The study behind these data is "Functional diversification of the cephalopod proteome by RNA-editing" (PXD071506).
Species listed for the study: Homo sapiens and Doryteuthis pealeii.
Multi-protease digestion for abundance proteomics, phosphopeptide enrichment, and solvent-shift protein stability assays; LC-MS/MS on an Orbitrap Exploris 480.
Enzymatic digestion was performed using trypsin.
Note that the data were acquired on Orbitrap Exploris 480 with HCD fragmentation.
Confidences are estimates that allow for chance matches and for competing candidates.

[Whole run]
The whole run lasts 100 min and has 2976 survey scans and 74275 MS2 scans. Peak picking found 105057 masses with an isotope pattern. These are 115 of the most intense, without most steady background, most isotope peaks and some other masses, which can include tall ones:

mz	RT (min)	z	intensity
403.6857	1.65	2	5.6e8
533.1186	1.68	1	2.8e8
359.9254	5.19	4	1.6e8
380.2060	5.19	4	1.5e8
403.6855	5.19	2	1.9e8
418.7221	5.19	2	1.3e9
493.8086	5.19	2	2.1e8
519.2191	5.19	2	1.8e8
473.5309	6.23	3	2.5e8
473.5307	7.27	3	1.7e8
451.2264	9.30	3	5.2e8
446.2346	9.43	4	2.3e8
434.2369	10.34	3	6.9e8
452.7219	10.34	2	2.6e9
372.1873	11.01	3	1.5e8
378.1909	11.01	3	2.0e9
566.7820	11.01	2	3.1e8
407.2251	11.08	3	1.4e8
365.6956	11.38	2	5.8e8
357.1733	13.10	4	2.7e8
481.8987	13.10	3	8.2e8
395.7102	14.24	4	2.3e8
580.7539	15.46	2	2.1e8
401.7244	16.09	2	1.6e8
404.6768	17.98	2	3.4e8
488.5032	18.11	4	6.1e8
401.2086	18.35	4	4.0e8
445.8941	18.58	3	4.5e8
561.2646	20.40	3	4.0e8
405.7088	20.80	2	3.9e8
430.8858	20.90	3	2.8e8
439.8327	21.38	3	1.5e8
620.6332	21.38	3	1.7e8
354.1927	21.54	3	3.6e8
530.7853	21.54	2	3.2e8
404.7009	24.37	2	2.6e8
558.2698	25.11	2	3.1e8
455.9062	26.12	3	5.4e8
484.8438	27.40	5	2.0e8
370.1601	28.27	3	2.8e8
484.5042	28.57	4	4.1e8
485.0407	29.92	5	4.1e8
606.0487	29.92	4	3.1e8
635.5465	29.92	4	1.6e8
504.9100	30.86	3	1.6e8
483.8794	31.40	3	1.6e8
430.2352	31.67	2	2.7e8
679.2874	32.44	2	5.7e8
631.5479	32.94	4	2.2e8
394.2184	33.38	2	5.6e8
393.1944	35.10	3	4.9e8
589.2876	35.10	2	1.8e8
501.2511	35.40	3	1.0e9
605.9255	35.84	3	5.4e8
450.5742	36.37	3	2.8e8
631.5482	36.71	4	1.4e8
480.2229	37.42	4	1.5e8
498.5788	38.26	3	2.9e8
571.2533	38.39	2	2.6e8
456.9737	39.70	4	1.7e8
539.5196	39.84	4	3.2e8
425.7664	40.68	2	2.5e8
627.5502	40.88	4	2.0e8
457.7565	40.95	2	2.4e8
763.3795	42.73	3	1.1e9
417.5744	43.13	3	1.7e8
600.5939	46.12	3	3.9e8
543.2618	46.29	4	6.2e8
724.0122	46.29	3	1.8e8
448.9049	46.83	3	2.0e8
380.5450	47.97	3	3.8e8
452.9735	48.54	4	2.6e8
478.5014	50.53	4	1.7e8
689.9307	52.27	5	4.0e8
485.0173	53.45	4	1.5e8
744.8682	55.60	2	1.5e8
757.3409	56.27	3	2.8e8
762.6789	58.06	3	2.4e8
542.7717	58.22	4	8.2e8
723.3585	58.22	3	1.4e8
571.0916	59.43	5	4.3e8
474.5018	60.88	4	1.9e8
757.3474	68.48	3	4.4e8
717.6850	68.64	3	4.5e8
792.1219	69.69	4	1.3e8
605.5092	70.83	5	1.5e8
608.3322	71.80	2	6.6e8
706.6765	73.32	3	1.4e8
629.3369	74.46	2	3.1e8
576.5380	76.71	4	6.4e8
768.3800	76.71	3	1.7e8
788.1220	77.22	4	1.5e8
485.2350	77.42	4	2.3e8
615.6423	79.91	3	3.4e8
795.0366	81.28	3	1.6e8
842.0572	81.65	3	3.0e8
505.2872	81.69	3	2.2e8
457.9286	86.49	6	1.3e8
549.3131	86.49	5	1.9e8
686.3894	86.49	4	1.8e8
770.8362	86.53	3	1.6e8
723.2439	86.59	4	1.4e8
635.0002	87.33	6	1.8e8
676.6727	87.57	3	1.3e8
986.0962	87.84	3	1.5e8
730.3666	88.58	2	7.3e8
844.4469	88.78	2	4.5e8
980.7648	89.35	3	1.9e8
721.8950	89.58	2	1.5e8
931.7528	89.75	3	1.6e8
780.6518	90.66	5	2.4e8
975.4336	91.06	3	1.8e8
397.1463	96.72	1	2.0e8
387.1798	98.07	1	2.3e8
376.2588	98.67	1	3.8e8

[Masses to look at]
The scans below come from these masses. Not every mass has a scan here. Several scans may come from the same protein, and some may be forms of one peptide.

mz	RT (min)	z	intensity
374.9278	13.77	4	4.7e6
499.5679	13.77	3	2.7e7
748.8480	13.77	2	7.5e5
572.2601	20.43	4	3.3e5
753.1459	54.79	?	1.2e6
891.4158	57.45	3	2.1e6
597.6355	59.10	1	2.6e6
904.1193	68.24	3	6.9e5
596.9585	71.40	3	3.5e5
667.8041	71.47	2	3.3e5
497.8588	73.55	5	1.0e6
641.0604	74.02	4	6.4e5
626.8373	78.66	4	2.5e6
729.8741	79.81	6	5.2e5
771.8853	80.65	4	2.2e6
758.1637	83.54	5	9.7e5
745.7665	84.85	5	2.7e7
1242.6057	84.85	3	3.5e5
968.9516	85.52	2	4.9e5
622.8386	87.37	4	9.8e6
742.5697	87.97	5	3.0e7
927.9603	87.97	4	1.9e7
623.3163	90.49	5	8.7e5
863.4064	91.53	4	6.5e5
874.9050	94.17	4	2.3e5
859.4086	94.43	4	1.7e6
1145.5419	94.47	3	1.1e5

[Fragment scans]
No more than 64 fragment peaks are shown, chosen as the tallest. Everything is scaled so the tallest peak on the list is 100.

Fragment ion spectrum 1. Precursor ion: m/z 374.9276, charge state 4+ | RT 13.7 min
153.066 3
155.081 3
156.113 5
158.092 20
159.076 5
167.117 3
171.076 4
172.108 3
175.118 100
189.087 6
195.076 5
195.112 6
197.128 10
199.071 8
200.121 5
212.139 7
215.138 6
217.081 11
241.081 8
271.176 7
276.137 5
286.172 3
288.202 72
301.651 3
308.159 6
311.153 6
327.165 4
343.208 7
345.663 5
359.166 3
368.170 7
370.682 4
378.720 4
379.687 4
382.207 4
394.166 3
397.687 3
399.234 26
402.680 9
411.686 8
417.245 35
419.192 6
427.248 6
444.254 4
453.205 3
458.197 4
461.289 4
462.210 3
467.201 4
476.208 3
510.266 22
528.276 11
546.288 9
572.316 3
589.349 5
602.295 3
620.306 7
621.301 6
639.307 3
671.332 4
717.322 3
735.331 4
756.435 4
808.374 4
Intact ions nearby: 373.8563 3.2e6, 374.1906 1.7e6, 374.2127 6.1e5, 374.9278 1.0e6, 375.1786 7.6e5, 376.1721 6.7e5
Shortlist:
  KM[+15.9949]KDTDSEEEIR, probability 0.99
Peak assignments:
158.09,y1-17
175.12,y1
189.09,internal-DT-28
199.07,internal-DT-18
200.12,y3-18(2+)
212.14,b2-64
217.08,internal-DT
271.18,y2-17
276.14,b2
288.20,y2
301.65,b5-18(2+)
359.17,b6-18(2+)
368.17,b6(2+)
399.23,y3-18
402.68,b7-18(2+)
411.69,b7(2+)
417.25,y3
467.20,b8-18(2+)
476.21,b8(2+)
528.28,y4-18
546.29,y4
602.30,b5-18
620.31,b5
671.33,b6-64
717.32,b6-18
735.33,b6

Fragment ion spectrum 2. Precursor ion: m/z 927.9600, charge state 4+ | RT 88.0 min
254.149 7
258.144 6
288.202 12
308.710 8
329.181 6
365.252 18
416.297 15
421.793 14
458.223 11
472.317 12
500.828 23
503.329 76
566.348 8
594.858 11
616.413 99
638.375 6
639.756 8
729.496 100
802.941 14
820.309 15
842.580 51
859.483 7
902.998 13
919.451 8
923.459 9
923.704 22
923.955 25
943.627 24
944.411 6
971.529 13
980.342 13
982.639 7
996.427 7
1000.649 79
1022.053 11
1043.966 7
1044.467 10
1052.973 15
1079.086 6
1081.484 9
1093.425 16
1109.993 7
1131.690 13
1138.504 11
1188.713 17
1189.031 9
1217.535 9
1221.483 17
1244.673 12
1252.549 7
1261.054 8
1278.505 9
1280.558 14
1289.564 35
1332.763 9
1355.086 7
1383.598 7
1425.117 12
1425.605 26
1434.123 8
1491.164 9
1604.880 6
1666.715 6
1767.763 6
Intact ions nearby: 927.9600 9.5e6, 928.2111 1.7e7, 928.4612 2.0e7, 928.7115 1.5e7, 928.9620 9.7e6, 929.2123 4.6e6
Shortlist:
  KEAESC[+57.0215]DC[+57.0215]LQGFQLTHSLGGGTGSGMGTLLISKIR, probability 0.80
  KEAESC[+57.0215]DC[+57.0215]LQGFQLTHSLGGGTGSGMGTLLLSKIR, probability 0.20
The sequence fits with Ile and with Leu.
Peak assignments for the leading candidate:
258.14,b2
288.20,y2
308.71,y5(2+)
329.18,b3
365.25,y6(2+)
416.30,y3
421.79,y7(2+)
458.22,b4
472.32,y8(2+)
500.83,y9(2+)
503.33,y4
566.35,y10(2+)
594.86,y11(2+)
616.41,y5
638.38,y12(2+)
639.76,b11(2+)
729.50,y6
802.94,y17(2+)
820.31,b7
842.58,y7
859.48,y18(2+)
903.00,y19(2+)
923.46,precursor-18(4+)
923.70,precursor-17(4+)
923.96,precursor-17(4+) iso1
943.63,y8
971.53,y20(2+)
980.34,b8
982.64,y9-18
996.43,b17(2+)
1000.65,y9
1022.05,y21(2+)
1043.97,b18-18(2+)
1044.47,b18-17(2+)
1052.97,b18(2+)
1081.48,b19(2+)
1093.43,b9
1109.99,b20(2+)
1131.69,y10
1138.50,b21(2+)
1188.71,y11
1189.03,b22(2+)
1217.54,b23(2+)
1221.48,b10
1244.67,y25(2+)
1252.55,b24-17(2+)
1261.05,b24(2+)
1278.51,b11
1280.56,b25-18(2+)
1289.56,b25(2+)
1332.76,y13
1355.09,b26(2+)
1383.60,b27(2+)
1425.12,b28-18(2+)
1434.12,b28(2+)
1604.88,y17
1666.72,b14
1767.76,b15

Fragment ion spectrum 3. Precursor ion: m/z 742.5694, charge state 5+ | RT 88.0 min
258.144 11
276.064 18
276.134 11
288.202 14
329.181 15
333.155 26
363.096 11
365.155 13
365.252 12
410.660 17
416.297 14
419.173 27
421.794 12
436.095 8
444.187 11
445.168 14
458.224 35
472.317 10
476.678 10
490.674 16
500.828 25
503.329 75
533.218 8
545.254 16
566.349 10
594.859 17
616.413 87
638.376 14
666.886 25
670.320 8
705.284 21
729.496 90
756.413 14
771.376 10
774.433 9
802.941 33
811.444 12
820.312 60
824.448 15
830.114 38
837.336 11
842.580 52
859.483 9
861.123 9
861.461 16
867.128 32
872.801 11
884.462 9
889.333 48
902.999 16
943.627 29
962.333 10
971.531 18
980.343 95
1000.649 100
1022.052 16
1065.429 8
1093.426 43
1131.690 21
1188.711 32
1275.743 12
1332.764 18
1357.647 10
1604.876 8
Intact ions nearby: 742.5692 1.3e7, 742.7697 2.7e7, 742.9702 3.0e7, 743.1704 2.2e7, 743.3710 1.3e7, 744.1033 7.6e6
Shortlist:
  KEAESC[+57.0215]DC[+57.0215]LQGFQLTHSLGGGTGSGMGTLLISKIR, probability 0.80
  KEAESC[+57.0215]DC[+57.0215]LQGFQLTHSLGGGTGSGMGTLLLSKIR, probability 0.20
The sequence fits with Ile and with Leu.
Peak assignments for the leading candidate:
258.14,b2
276.06,internal-C[+57.0215]D
276.13,internal-FQ
288.20,y2
329.18,b3
333.16,internal-QGF
363.10,internal-SC[+57.0215]D
365.25,y6(2+)
410.66,b7(2+)
416.30,y3
421.79,y7(2+)
436.10,internal-C[+57.0215]DC[+57.0215]
458.22,b4
472.32,y8(2+)
490.67,b8(2+)
500.83,y9(2+)
503.33,y4
545.25,b5
566.35,y10(2+)
594.86,y11(2+)
616.41,y5
638.38,y12(2+)
666.89,y13(2+)
705.28,b6
729.50,y6
774.43,y16(2+)
802.94,y17(2+)
820.31,b7
830.11,y25(3+)
842.58,y7
859.48,y18(2+)
872.80,y26(3+)
903.00,y19(2+)
943.63,y8
962.33,b8-18
971.53,y20(2+)
980.34,b8
1000.65,y9
1022.05,y21(2+)
1065.43,a9
1093.43,b9
1131.69,y10
1188.71,y11
1275.74,y12
1332.76,y13
1604.88,y17

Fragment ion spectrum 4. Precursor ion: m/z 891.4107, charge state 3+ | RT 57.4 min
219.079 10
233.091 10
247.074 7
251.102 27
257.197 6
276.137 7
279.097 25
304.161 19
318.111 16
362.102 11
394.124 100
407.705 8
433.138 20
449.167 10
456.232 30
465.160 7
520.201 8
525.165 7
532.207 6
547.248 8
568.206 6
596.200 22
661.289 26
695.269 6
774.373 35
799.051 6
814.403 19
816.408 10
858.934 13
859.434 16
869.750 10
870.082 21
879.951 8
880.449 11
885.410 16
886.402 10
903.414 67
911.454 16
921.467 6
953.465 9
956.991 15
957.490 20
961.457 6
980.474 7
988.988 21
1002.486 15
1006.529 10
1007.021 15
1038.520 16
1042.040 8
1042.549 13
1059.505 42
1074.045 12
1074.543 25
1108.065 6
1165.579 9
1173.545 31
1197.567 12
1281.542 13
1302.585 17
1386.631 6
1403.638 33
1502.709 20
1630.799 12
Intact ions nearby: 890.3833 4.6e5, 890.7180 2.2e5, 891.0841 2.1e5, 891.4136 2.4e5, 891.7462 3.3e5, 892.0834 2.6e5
Shortlist: unassigned

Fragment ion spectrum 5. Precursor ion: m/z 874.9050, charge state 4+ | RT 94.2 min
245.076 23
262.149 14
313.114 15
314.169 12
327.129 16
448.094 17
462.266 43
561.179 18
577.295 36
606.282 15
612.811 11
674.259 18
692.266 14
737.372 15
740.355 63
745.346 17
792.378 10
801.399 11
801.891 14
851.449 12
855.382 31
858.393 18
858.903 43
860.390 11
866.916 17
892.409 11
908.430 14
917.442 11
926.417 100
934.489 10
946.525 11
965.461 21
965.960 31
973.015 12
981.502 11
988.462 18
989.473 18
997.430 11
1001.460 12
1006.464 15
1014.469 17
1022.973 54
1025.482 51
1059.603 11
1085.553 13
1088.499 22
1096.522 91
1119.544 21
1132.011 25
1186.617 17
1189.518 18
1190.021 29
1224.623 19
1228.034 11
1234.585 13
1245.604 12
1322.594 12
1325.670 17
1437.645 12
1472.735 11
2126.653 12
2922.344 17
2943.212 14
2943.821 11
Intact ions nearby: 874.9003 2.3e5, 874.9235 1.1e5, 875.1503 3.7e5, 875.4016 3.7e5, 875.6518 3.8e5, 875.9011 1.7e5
Shortlist:
  EC[+119.0041]NLLKSVLDSMDNVDEFTKAVADYDSISR, probability 0.85
  other, probability 0.15
Peak assignments:
245.08,internal-DE
262.15,y2
448.09,b3-18
462.27,y4
561.18,b4-18
577.30,y5
612.81,y11(2+)
674.26,b5-18
692.27,b5
740.36,y6
792.38,y14-18(2+)
801.40,y14(2+)
855.38,y7
858.90,y15(2+)
908.43,y16(2+)
926.42,y8
965.46,y17(2+)
965.96,y17(2+) iso1
988.46,b8-18
989.47,b8-18 iso1
1006.46,b8
1014.47,y18-17(2+)
1022.97,y18(2+)
1025.48,y9
1088.50,y19(2+)
1096.52,y10
1119.54,b9
1132.01,y20(2+)
1189.52,y21(2+)
1190.02,y21(2+) iso1
1224.62,y11
1228.03,b21-17(2+)
1234.59,b10
1325.67,y12
1472.74,y13

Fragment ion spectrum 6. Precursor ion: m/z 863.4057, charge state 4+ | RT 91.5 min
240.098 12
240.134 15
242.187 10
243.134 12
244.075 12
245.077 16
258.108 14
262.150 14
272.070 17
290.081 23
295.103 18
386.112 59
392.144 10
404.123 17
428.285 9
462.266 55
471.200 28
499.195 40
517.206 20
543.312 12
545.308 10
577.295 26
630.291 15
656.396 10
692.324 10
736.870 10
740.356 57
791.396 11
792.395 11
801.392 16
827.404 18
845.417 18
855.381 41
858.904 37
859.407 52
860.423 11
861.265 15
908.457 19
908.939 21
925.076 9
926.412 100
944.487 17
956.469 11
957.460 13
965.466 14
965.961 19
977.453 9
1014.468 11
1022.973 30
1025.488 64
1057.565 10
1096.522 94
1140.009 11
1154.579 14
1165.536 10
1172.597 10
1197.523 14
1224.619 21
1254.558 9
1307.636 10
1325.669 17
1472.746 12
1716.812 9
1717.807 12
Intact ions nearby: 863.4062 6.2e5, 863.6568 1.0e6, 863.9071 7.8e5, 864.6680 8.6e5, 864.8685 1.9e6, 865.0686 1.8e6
Against scan 5, this peptide measures about 46.00 Da lighter. Shared peaks include that scan's y10, y11, y12, y13, y14(2+), y15(2+), y17(2+) and y18(2+).
Shortlist:
  EC[+57.0215]NLLKSVLDSM[+15.9949]DNVDEFTKAVADYDSISR, probability 0.99
Peak assignments:
242.19,internal-LK
245.08,internal-DE
262.15,y2
272.07,b2-18
290.08,b2
386.11,b3-18
392.14,internal-DEF
404.12,b3
428.29,internal-LKSV
462.27,y4
499.20,b4-18
517.21,b4
577.30,y5
630.29,b5
736.87,y13(2+)
740.36,y6
792.40,y14-18(2+)
801.39,y14(2+)
827.40,b7-18
845.42,b7
855.38,y7
858.90,y15(2+)
859.41,y15(2+) iso1
926.41,y8
944.49,b8
965.47,y17(2+)
965.96,y17(2+) iso1
1014.47,y18-17(2+)
1022.97,y18(2+)
1025.49,y9
1057.57,b9
1096.52,y10
1140.01,y20(2+)
1154.58,b10-18
1172.60,b10
1197.52,y21(2+)
1224.62,y11
1325.67,y12
1472.75,y13
1716.81,y15
1717.81,y15 iso1

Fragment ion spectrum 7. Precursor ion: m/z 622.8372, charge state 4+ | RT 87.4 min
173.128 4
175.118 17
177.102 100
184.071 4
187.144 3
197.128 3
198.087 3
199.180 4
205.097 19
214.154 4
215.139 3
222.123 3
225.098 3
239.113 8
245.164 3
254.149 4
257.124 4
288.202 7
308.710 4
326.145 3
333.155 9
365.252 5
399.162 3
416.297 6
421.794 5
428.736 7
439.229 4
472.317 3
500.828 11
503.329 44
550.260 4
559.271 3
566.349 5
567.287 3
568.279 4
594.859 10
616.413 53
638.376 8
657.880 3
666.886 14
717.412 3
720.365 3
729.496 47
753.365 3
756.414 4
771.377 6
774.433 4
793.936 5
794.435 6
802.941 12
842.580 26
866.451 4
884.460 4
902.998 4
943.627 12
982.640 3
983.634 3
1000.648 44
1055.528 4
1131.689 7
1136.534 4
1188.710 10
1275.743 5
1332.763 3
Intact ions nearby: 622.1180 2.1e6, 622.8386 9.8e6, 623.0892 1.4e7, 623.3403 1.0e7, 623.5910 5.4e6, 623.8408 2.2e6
Shortlist:
  GFQLTHSLGGGTGSGMGTLLISKIR, probability 0.50
  GFQLTHSLGGGTGSGMGTLLLSKIR, probability 0.50
The sequence fits with Ile and with Leu.
Peak assignments for the leading candidate:
175.12,y1
177.10,a2
187.14,internal-LT-28
197.13,internal-LT-18
205.10,b2
215.14,internal-LT
225.10,internal-HS
239.11,internal-TH
288.20,y2
308.71,y5(2+)
326.15,internal-THS
333.16,b3
365.25,y6(2+)
416.30,y3
421.79,y7(2+)
439.23,internal-LTHS
472.32,y8(2+)
500.83,y9(2+)
503.33,y4
566.35,y10(2+)
594.86,y11(2+)
616.41,y5
638.38,y12(2+)
657.88,y13-18(2+)
666.89,y13(2+)
717.41,y14(2+)
729.50,y6
753.37,b7-18
771.38,b7
774.43,y16(2+)
793.94,y17-18(2+)
794.44,y17-17(2+)
802.94,y17(2+)
842.58,y7
866.45,b8-18
884.46,b8
903.00,y19(2+)
943.63,y8
982.64,y9-18
1000.65,y9
1055.53,b11
1131.69,y10
1188.71,y11
1275.74,y12
1332.76,y13

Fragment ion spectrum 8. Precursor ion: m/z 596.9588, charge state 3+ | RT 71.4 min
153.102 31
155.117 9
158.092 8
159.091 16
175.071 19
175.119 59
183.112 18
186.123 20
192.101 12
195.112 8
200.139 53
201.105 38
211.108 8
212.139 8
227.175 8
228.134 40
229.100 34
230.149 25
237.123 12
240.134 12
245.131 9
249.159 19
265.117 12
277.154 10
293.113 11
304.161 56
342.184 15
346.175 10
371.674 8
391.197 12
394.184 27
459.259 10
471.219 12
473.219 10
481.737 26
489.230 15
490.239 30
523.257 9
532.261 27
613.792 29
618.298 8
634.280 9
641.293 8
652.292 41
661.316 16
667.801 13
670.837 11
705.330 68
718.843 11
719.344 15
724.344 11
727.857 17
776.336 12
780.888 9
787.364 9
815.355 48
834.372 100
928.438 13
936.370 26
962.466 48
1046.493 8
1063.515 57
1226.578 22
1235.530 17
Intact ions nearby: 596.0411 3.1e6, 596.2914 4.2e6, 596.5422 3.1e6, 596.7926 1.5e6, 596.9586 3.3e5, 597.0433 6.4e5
Shortlist:
  PMILVGNKC[+57.0215]DLEDER, probability 0.99
Peak assignments:
158.09,y1-17
175.12,y1
201.11,a2
229.10,b2
304.16,y2
342.18,b3
661.32,y5
667.80,y11(2+)
724.34,y12(2+)
776.34,y6
780.89,y13(2+)
936.37,y7
1235.53,y10

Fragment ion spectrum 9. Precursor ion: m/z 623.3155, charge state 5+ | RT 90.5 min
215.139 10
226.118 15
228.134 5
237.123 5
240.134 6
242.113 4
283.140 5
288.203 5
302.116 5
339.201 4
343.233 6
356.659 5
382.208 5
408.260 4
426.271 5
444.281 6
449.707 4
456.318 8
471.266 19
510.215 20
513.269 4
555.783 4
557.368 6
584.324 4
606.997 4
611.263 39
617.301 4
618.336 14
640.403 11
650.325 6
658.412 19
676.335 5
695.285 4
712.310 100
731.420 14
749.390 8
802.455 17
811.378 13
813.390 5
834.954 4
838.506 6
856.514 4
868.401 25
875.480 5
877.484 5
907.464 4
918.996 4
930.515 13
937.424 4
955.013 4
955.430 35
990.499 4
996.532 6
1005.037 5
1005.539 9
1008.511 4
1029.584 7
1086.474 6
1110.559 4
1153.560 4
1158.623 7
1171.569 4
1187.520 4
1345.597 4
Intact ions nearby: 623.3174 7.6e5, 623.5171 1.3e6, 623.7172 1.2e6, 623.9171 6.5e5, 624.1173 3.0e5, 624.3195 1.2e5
Shortlist:
  TLKLTTPTYGDLNHLVSATMSGVTTC[+119.0041]LR, probability 0.90
Peak assignments:
215.14,b2
228.13,internal-LN
288.20,y2
343.23,b3
356.66,y5(2+)
444.28,internal-KLTT
456.32,b4
510.22,y3
557.37,b5
611.26,y4
640.40,b6-18
658.41,b6
695.29,y5-17
712.31,y5
811.38,y6
834.95,b15(2+)
838.51,b8-18
856.51,b8
868.40,y7
875.48,b16-18(2+)
919.00,b17-18(2+)
937.42,y8-18
955.01,b18-17(2+)
955.43,y8
1005.04,b19-18(2+)
1005.54,b19-17(2+)
1086.47,y9
1187.52,y10
1345.60,y12

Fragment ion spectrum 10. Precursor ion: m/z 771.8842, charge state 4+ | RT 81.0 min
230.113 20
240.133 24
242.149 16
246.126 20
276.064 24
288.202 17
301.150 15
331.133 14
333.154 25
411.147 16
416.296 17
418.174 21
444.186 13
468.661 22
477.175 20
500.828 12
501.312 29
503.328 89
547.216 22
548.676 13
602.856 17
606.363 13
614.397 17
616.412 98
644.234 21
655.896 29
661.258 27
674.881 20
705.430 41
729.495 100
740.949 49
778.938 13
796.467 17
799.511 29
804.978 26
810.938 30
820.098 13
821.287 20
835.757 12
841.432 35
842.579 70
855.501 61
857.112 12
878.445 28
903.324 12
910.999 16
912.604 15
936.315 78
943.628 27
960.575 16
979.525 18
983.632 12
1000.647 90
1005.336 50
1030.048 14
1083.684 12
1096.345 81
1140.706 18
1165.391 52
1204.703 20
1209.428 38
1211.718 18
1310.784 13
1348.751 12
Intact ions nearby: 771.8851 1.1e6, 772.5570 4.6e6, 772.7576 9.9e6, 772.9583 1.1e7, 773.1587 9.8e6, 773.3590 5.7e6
Shortlist:
  DC[+57.0215]LQGFQLTHS[+79.9663]LGGGTGSGMGTLLISKIR, probability 0.35
  DC[+57.0215]LQGFQLTHSLGGGTGS[+79.9663]GMGTLLISKIR, probability 0.20
  DC[+57.0215]LQGFQLTHSLGGGT[+79.9663]GSGMGTLLISKIR, probability 0.15
  DC[+57.0215]LQGFQLT[+79.9663]HSLGGGTGSGMGTLLISKIR, probability 0.10
  other, probability 0.20
The peaks do not settle the modification site.
Peak assignments for the leading candidate:
276.06,b2
288.20,y2
333.15,internal-QGF
416.30,y3
500.83,y9(2+)
503.33,y4
616.41,y5
729.50,y6
842.58,y7
943.63,y8
1000.65,y9

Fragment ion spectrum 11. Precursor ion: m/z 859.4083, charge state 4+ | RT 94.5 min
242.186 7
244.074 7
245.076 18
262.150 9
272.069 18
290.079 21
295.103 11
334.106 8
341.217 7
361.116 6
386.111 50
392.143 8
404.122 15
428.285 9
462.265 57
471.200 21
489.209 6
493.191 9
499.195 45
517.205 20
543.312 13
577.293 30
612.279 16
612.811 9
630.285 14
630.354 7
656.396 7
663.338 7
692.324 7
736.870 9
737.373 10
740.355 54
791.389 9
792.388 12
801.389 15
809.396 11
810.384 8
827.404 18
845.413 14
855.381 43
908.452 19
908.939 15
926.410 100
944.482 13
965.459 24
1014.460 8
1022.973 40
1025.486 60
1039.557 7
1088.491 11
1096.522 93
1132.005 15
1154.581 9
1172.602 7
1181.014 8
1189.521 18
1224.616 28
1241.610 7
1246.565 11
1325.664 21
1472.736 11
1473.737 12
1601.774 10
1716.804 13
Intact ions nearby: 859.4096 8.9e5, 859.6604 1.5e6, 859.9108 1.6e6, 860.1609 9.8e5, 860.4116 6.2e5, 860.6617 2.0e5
Relative to scan 6, the neutral mass is about 15.99 Da lighter. The peaks in common include that scan's y11, y12, y13, y13(2+), y14(2+), y15, y17(2+) and y18(2+). Moved by the same mass, divided by the ion's charge: that scan's y20(2+) to 1132.01, y21(2+) to 1189.52.
Shortlist:
  EC[+57.0215]NLLKSVLDSMDNVDEFTKAVADYDSISR, probability 0.99
Peak assignments:
242.19,internal-LK
245.08,internal-DE
262.15,y2
272.07,b2-18
290.08,b2
334.11,internal-DSM
341.22,internal-NLL
361.12,internal-MDN
386.11,b3-18
392.14,internal-DEF
404.12,b3
428.29,internal-LKSV
462.27,y4
489.21,a4
493.19,internal-DEFT
499.20,b4-18
517.21,b4
577.29,y5
612.28,b5-18
612.81,y11(2+)
630.29,b5
663.34,y12(2+)
736.87,y13(2+)
737.37,y13(2+) iso1
740.36,y6
792.39,y14-18(2+)
801.39,y14(2+)
827.40,b7-18
845.41,b7
855.38,y7
926.41,y8
944.48,b8
965.46,y17(2+)
1014.46,y18-17(2+)
1022.97,y18(2+)
1025.49,y9
1039.56,b9-18
1088.49,y19(2+)
1096.52,y10
1132.01,y20(2+)
1154.58,b10-18
1172.60,b10
1181.01,y21-17(2+)
1189.52,y21(2+)
1224.62,y11
1241.61,b11-18
1325.66,y12
1472.74,y13
1473.74,y13 iso1
1601.77,y14
1716.80,y15

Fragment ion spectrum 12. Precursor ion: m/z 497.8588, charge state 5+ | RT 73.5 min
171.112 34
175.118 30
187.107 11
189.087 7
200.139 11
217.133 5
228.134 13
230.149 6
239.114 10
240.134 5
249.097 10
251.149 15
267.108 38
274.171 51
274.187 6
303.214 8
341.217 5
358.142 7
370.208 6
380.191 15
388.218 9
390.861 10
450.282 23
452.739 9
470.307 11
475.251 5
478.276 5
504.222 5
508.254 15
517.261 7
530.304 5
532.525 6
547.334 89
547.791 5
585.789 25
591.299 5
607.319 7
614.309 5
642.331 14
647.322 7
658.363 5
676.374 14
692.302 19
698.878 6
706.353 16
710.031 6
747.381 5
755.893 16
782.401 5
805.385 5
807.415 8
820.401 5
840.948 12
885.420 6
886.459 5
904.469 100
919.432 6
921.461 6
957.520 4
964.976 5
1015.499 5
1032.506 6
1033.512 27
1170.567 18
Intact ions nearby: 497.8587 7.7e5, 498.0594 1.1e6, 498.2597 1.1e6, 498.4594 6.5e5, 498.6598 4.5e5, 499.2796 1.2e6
Shortlist: unknown

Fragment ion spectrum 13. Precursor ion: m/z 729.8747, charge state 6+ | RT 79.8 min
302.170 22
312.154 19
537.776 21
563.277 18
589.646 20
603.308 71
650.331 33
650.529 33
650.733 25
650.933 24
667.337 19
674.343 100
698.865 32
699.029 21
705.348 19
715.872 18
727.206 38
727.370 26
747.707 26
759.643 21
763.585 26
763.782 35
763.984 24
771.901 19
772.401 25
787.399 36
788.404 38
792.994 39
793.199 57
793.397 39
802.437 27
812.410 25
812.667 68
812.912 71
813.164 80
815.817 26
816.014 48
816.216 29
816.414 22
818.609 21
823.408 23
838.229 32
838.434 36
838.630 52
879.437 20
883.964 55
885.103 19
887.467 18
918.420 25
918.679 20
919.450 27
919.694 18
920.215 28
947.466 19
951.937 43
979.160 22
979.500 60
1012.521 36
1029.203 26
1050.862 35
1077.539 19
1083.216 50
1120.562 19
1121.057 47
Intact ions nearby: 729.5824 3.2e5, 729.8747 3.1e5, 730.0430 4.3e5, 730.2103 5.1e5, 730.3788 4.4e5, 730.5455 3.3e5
Shortlist: none found

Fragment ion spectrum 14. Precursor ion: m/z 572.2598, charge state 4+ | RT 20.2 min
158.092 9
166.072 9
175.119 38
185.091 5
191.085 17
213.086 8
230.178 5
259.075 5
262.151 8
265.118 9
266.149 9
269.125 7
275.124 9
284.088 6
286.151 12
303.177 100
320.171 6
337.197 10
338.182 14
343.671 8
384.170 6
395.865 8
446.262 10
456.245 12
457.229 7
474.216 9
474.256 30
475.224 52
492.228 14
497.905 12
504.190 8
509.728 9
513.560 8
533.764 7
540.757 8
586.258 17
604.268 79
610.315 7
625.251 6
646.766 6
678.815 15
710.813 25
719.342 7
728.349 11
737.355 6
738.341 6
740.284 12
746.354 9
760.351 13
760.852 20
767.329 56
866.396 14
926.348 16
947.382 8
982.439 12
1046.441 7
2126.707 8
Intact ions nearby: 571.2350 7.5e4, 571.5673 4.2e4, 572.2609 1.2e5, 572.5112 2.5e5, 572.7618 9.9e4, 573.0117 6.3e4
Shortlist: none found

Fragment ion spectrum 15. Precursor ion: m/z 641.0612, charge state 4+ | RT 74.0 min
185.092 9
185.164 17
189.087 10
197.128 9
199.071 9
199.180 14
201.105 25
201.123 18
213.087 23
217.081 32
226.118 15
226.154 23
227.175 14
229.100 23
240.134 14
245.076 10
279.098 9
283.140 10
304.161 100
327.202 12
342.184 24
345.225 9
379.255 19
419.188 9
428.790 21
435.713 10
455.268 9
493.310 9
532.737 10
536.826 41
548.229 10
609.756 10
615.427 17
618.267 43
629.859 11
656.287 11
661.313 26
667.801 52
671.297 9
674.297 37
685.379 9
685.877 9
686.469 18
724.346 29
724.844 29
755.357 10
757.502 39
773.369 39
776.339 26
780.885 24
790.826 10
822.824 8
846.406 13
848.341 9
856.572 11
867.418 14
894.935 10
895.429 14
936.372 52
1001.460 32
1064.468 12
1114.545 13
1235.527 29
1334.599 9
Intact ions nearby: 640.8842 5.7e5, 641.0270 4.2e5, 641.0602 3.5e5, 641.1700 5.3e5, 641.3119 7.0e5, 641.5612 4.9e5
Against scan 8, this peptide measures about 772.36 Da heavier. The peaks in common include scan 8's y2, y5, y6, y7, y10, y11(2+), y12(2+) and y13(2+). Shifted by that mass: scan 8's b2 to 1001.46 (b9 here), b3 to 1114.55 (b10 here).
Shortlist:
  VKDTDDVPMILVGNKC[+57.0215]DLEDER, probability 0.99
Peak assignments:
189.09,internal-DT-28
197.13,internal-VP
199.07,internal-DT-18
199.18,internal-IL-28
201.11,internal-PM-28
217.08,internal-DT
227.18,internal-IL
229.10,internal-PM
245.08,internal-ED
304.16,y2
342.18,internal-PMI
419.19,y3
435.71,b8(2+)
455.27,internal-PMIL
532.74,y8(2+)
548.23,y4
609.76,y10-17(2+)
618.27,y10(2+)
656.29,b6-18
661.31,y5
667.80,y11(2+)
674.30,b6
724.35,y12(2+)
724.84,y12(2+) iso1
755.36,b7-18
773.37,b7
776.34,y6
780.89,y13(2+)
846.41,y14(2+)
894.94,y15(2+)
895.43,y15(2+) iso1
936.37,y7
1001.46,b9
1064.47,y8
1114.55,b10
1235.53,y10
1334.60,y11

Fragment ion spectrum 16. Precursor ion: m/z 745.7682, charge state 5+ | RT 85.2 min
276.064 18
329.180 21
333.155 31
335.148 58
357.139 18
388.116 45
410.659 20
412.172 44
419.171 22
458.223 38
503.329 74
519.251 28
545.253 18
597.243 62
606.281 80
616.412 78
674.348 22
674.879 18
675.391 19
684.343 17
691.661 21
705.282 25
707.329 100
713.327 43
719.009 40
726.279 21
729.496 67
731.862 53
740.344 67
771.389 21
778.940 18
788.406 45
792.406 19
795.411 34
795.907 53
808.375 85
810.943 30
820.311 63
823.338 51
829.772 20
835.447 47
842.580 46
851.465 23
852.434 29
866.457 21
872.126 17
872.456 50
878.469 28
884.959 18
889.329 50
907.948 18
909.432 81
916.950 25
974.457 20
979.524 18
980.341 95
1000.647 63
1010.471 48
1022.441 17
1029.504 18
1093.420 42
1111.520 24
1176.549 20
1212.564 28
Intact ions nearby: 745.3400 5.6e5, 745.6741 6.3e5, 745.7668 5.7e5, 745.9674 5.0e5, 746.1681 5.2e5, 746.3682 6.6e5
Shortlist:
  KEAESC[+57.0215]DC[+57.0215]LQGFQLTHSLGGGTGSGM[+15.9949]GTLLISKIR, probability 0.80
  KEAESC[+57.0215]DC[+57.0215]LQGFQLTHSLGGGTGSGM[+15.9949]GTLLLSKIR, probability 0.20
The sequence fits with Ile and with Leu.
Peak assignments for the leading candidate:
329.18,b3
333.16,internal-QGF
410.66,b7(2+)
458.22,b4
503.33,y4
545.25,b5
616.41,y5
674.88,y13(2+)
705.28,b6
729.50,y6
778.94,y17-64(2+)
810.94,y17(2+)
820.31,b7
835.45,y25(3+)
842.58,y7
979.52,y20(2+)
980.34,b8
1000.65,y9
1093.42,b9
Probably co-isolated: SEGGYEATGGITTTTTTSSQER, 3+, precursor 745.34. Ions: y4 519.25, y5 606.28, y6 707.33, y7 808.38, y9 1010.47, b11 1022.44, y10 1111.52, y11 1212.56

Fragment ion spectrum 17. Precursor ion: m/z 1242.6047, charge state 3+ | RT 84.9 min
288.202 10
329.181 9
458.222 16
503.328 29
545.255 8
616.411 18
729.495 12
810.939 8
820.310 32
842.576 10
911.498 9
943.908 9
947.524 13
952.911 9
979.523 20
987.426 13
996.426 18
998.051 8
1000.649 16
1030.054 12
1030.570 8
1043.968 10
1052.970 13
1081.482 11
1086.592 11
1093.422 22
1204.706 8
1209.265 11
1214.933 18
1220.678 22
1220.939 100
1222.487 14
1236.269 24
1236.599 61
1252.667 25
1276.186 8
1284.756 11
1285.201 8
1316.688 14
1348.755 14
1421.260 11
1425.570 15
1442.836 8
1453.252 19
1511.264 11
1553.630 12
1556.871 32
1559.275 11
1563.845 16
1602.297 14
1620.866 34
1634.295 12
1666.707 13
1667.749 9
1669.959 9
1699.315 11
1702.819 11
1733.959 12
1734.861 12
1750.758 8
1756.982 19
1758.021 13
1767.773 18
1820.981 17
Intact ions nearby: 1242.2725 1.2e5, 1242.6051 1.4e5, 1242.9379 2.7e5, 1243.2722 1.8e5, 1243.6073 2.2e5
Shortlist:
  KEAESC[+57.0215]DC[+57.0215]LQGFQLTHSLGGGTGSGM[+15.9949]GTLLISKIR isolated at M+1, probability 0.50
  KEAESC[+57.0215]DC[+57.0215]LQGFQLTHSLGGGTGSGM[+15.9949]GTLLLSKIR isolated at M+1, probability 0.50
The sequence fits with Ile and with Leu.
Peak assignments for the leading candidate:
288.20,y2
329.18,b3
458.22,b4
503.33,y4
545.26,b5
616.41,y5
729.50,y6
810.94,y17(2+)
820.31,b7
842.58,y7
943.91,b16-18(2+)
947.52,y20-64(2+)
952.91,b16(2+)
979.52,y20(2+)
987.43,b17-18(2+)
996.43,b17(2+)
998.05,y21-64(2+)
1000.65,y9
1030.05,y21(2+)
1043.97,b18-18(2+)
1052.97,b18(2+)
1081.48,b19(2+)
1086.59,y22(2+)
1093.42,b9
1204.71,y11
1220.94,precursor-64(3+)
1236.27,precursor-18(3+)
1236.60,precursor-17(3+)
1252.67,y25(2+)
1284.76,y13-64
1316.69,y26(2+)
1348.76,y13
1425.57,b12
1453.25,y28(2+)
1553.63,b13
1556.87,y17-64
1563.85,y16
1602.30,y31-64(2+)
1620.87,y17
1634.30,y31(2+)
1666.71,b14
1669.96,y18-64
1733.96,y18
1756.98,y19-64
1767.77,b15
1820.98,y19

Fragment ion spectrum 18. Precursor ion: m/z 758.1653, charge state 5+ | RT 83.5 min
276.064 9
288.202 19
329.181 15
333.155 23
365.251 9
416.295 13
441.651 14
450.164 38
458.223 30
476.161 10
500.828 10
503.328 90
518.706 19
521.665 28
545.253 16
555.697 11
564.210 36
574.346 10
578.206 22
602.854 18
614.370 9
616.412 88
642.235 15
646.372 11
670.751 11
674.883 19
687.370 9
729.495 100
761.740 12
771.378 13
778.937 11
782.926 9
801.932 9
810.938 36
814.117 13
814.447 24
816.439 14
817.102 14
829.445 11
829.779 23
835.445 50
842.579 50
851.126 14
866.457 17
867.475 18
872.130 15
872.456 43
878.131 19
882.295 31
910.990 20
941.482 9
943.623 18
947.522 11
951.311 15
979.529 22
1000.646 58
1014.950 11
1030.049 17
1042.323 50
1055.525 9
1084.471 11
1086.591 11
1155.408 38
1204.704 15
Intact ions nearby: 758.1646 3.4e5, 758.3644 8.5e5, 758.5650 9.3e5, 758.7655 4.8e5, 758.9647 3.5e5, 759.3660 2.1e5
Shortlist:
  KEAESC[+119.0041]DC[+57.0215]LQGFQLTHSLGGGTGSGM[+15.9949]GTLLISKIR, probability 0.45
  KEAESC[+119.0041]DC[+57.0215]LQGFQLTHSLGGGTGSGM[+15.9949]GTLLLSKIR, probability 0.45
The sequence fits with Ile and with Leu.
Peak assignments for the leading candidate:
276.06,internal-DC[+57.0215]
288.20,y2
329.18,b3
333.16,internal-QGF
365.25,y6(2+)
416.30,y3
441.65,b7(2+)
458.22,b4
500.83,y9(2+)
503.33,y4
521.67,b8(2+)
545.25,b5
574.35,y10(2+)
578.21,b9(2+)
602.85,y11(2+)
614.37,y12-64(2+)
616.41,y5
642.24,b10(2+)
646.37,y12(2+)
670.75,b11(2+)
674.88,y13(2+)
729.50,y6
778.94,y17-64(2+)
801.93,y17-18(2+)
810.94,y17(2+)
816.44,y24(3+)
835.45,y25(3+)
842.58,y7
867.48,y18(2+)
878.13,y26(3+)
882.30,b7
910.99,y19(2+)
943.62,y8
947.52,y20-64(2+)
979.53,y20(2+)
1000.65,y9
1030.05,y21(2+)
1042.32,b8
1086.59,y22(2+)
1155.41,b9
1204.70,y11

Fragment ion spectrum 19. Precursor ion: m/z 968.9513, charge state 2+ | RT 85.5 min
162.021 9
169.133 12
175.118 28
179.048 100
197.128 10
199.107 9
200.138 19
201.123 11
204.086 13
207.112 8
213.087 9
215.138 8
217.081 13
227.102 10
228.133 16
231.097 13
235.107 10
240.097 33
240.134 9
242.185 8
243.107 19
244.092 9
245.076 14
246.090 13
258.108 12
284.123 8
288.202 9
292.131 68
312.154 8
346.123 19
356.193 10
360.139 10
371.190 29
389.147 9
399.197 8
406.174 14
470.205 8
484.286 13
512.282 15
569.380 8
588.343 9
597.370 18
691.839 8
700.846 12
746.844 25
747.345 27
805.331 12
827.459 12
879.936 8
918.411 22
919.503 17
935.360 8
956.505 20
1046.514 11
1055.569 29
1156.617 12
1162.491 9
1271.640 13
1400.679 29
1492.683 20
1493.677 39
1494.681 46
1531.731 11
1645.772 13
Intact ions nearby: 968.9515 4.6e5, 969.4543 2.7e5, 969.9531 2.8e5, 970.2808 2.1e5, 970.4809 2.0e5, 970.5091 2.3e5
Shortlist:
  IKNQITEEVTDEMNLC[+57.0215], probability 0.99
Peak assignments:
179.05,y1
242.19,b2
292.13,y2
346.12,internal-TDE
356.19,internal-NQI
360.14,internal-TEE
389.15,y3-17
406.17,y3
484.29,b4
597.37,b5
691.84,b12-18(2+)
700.85,b12(2+)
827.46,b7
879.94,b15(2+)
956.51,b8
1055.57,b9
1156.62,b10
1271.64,b11
1400.68,b12
1531.73,b13
1645.77,b14

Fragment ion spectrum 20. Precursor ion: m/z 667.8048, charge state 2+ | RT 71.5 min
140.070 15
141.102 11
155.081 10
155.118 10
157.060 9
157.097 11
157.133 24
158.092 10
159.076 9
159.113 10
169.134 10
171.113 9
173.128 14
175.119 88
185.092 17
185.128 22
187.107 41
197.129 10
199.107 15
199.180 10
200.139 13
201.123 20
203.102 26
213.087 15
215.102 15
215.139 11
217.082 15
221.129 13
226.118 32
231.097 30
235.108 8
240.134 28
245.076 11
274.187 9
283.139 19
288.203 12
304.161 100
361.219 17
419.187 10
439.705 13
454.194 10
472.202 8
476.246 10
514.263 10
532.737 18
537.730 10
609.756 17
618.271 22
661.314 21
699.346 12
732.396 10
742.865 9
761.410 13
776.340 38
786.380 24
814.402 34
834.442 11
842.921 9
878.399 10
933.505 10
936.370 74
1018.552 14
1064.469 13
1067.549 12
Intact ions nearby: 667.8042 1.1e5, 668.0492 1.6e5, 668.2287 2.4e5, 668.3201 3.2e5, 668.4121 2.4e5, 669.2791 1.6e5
Compared with scan 8, this peptide measures about 454.26 Da lighter. Recurring here: that scan's y1, y2, y5, y6 and y7.
Shortlist:
  VGNKC[+57.0215]DLEDER, probability 0.99
Peak assignments:
157.10,b2
158.09,y1-17
175.12,y1
304.16,y2
419.19,y3
532.74,y8(2+)
609.76,y10-17(2+)
618.27,y10(2+)
661.31,y5
776.34,y6
936.37,y7
1064.47,y8

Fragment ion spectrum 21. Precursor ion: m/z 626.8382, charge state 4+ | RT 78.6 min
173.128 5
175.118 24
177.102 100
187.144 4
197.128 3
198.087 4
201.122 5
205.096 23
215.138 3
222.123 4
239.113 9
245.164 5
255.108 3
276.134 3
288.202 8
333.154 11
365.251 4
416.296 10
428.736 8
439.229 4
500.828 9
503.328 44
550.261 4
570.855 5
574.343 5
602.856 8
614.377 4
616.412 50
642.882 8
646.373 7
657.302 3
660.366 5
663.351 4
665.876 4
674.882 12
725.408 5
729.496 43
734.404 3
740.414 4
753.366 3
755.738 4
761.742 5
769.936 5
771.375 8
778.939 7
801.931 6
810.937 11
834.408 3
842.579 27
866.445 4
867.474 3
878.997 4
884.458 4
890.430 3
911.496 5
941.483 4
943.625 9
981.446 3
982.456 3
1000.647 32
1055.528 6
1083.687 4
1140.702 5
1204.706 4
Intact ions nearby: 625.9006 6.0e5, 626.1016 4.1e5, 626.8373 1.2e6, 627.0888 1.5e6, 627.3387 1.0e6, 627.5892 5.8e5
Shortlist:
  GFQLTHSLGGGTGSGM[+15.9949]GTLLISKIR, probability 0.50
  GFQLTHSLGGGTGSGM[+15.9949]GTLLLSKIR, probability 0.50
The sequence fits with Ile and with Leu.
Peak assignments for the leading candidate:
173.13,internal-SL-28
175.12,y1
177.10,a2
187.14,internal-LT-28
197.13,internal-LT-18
201.12,internal-SL
205.10,b2
215.14,internal-LT
239.11,internal-TH
276.13,internal-FQ
288.20,y2
333.15,b3
365.25,y6(2+)
416.30,y3
439.23,internal-LTHS
500.83,y9(2+)
503.33,y4
570.86,y11-64(2+)
574.34,y10(2+)
602.86,y11(2+)
614.38,y12-64(2+)
616.41,y5
642.88,y13-64(2+)
646.37,y12(2+)
665.88,y13-18(2+)
674.88,y13(2+)
725.41,y14(2+)
729.50,y6
753.37,b7-18
771.38,b7
778.94,y17-64(2+)
801.93,y17-18(2+)
810.94,y17(2+)
842.58,y7
866.45,b8-18
867.47,y18(2+)
884.46,b8
941.48,b9
943.63,y8
1000.65,y9
1055.53,b11
1083.69,y10-64
1140.70,y11-64
1204.71,y11

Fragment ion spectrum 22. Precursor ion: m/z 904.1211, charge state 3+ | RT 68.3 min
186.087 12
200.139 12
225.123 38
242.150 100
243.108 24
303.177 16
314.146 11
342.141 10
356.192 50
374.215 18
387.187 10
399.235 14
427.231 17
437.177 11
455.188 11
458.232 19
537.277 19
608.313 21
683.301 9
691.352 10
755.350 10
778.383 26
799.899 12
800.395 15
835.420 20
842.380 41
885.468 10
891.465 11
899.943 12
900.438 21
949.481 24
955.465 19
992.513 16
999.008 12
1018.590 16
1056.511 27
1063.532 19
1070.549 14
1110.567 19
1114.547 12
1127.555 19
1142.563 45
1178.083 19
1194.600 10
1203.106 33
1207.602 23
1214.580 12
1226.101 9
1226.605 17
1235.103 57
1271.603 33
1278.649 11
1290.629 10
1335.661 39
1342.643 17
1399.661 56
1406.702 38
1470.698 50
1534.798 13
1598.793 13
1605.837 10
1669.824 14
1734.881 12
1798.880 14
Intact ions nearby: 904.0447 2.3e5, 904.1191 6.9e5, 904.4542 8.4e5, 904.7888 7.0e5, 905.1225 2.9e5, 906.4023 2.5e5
Shortlist: unknown

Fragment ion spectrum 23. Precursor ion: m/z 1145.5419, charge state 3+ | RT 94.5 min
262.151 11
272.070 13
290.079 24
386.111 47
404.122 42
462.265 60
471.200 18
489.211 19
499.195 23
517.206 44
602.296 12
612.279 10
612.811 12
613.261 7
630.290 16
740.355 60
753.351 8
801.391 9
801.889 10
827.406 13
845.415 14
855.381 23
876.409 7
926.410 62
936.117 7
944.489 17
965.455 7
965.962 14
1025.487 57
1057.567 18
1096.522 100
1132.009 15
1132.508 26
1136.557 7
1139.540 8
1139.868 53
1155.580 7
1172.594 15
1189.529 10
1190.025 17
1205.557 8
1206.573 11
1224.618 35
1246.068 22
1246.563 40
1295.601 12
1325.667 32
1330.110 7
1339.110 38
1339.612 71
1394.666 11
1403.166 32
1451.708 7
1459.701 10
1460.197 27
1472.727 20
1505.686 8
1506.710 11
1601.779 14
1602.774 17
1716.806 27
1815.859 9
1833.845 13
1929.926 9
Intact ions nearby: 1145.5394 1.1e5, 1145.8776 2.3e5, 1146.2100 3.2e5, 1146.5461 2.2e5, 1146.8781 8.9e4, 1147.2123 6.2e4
Same neutral mass as scan 11, at another charge and at about the same time. Recurring here: that scan's y12, y13, y14, y14(2+), y15, y17(2+), y20(2+) and y21(2+).
Shortlist:
  EC[+57.0215]NLLKSVLDSMDNVDEFTKAVADYDSISR, probability 0.99
Peak assignments:
262.15,y2
272.07,b2-18
290.08,b2
386.11,b3-18
404.12,b3
462.27,y4
489.21,a4
499.20,b4-18
517.21,b4
602.30,a5
612.28,b5-18
612.81,y11(2+)
613.26,b5-17
630.29,b5
740.36,y6
753.35,b13(2+)
801.39,y14(2+)
801.89,y14(2+) iso1
827.41,b7-18
845.42,b7
855.38,y7
926.41,y8
944.49,b8
965.46,y17(2+)
965.96,y17(2+) iso1
1025.49,y9
1057.57,b9
1096.52,y10
1132.01,y20(2+)
1132.51,y20(2+) iso1
1139.54,precursor-18(3+)
1139.87,precursor-17(3+)
1155.58,b10-17
1172.59,b10
1189.53,y21(2+)
1190.03,y21(2+) iso1
1205.56,b21(2+)
1224.62,y11
1246.07,y22(2+)
1246.56,y22(2+) iso1
1295.60,y23(2+)
1325.67,y12
1330.11,y24-18(2+)
1339.11,y24(2+)
1339.61,b24-17(2+)
1394.67,y25-17(2+)
1403.17,y25(2+)
1459.70,y26(2+)
1460.20,y26(2+) iso1
1472.73,y13
1505.69,b13
1601.78,y14
1602.77,y14 iso1
1716.81,y15
1815.86,y16
1833.85,b16
1929.93,y17

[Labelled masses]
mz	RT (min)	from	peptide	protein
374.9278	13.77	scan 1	KM[+15.9949]KDTDSEEEIR	CALM1
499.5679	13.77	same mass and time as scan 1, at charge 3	KM[+15.9949]KDTDSEEEIR	CALM1
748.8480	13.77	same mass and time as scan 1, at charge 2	KM[+15.9949]KDTDSEEEIR	CALM1
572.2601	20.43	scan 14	unassigned	-
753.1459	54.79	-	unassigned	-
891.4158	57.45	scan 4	unassigned	-
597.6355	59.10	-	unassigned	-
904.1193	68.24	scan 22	unassigned	-
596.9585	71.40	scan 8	PMILVGNKC[+57.0215]DLEDER	RAP1B (or a close relative)
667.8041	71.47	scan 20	VGNKC[+57.0215]DLEDER	RAP1B (or a close relative)
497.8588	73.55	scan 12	unassigned	-
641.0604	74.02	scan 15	VKDTDDVPMILVGNKC[+57.0215]DLEDER	RAP1B (or a close relative)
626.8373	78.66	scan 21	GFQLTHSLGGGTGSGM[+15.9949]GTLLISKIR (I or L uncertain)	TUBB4B (or a close relative)
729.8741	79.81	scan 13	unassigned	-
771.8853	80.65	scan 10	DC[+57.0215]LQGFQLTHS[+79.9663]LGGGTGSGMGTLLISKIR (only a guess)	TUBB4B (or a close relative), if the peptide is right
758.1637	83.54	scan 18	KEAESC[+119.0041]DC[+57.0215]LQGFQLTHSLGGGTGSGM[+15.9949]GTLLISKIR (I or L uncertain)	TUBB4B (or a close relative)
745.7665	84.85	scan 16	KEAESC[+57.0215]DC[+57.0215]LQGFQLTHSLGGGTGSGM[+15.9949]GTLLISKIR (I or L uncertain)	TUBB4B (or a close relative)
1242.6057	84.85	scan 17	KEAESC[+57.0215]DC[+57.0215]LQGFQLTHSLGGGTGSGM[+15.9949]GTLLISKIR isolated at M+1 (I or L uncertain)	TUBB4B (or a close relative)
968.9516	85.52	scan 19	IKNQITEEVTDEMNLC[+57.0215]	SNAP-type protein (Q25391)
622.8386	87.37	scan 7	GFQLTHSLGGGTGSGMGTLLISKIR (I or L uncertain)	TUBB4B (or a close relative)
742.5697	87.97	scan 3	KEAESC[+57.0215]DC[+57.0215]LQGFQLTHSLGGGTGSGMGTLLISKIR (I or L uncertain)	TUBB4B (or a close relative)
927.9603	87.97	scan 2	KEAESC[+57.0215]DC[+57.0215]LQGFQLTHSLGGGTGSGMGTLLISKIR (I or L uncertain)	TUBB4B (or a close relative)
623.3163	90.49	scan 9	TLKLTTPTYGDLNHLVSATMSGVTTC[+119.0041]LR	TUBB4B (or a close relative)
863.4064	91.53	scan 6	EC[+57.0215]NLLKSVLDSM[+15.9949]DNVDEFTKAVADYDSISR	SNAP-type protein (Q25391)
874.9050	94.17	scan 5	EC[+119.0041]NLLKSVLDSMDNVDEFTKAVADYDSISR	SNAP-type protein (Q25391)
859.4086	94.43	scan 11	EC[+57.0215]NLLKSVLDSMDNVDEFTKAVADYDSISR	SNAP-type protein (Q25391)
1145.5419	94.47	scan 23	EC[+57.0215]NLLKSVLDSMDNVDEFTKAVADYDSISR	SNAP-type protein (Q25391)

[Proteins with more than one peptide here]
- Scans 2, 3, 7, 9, 16, 17, 18 and 21: 3 peptides of Tubulin beta-4B chain (TUBB4B, P68371, Homo sapiens). These scans cover residues 122-156 and 214-241 of its 445 residues. Each could also come from a close relative. Scan 10 may belong here too.
- Scans 5, 6, 11, 19 and 23: 2 peptides of SNAP-type protein (Q25391, Doryteuthis pealeii). These scans cover residues 238-267 and 279-294 of its 294 residues.
- Scans 8, 15 and 20: 3 peptides of Ras-related protein Rap-1b (RAP1B, P61224, Homo sapiens). These scans cover residues 103-124 of its 184 residues. Each could also come from a close relative.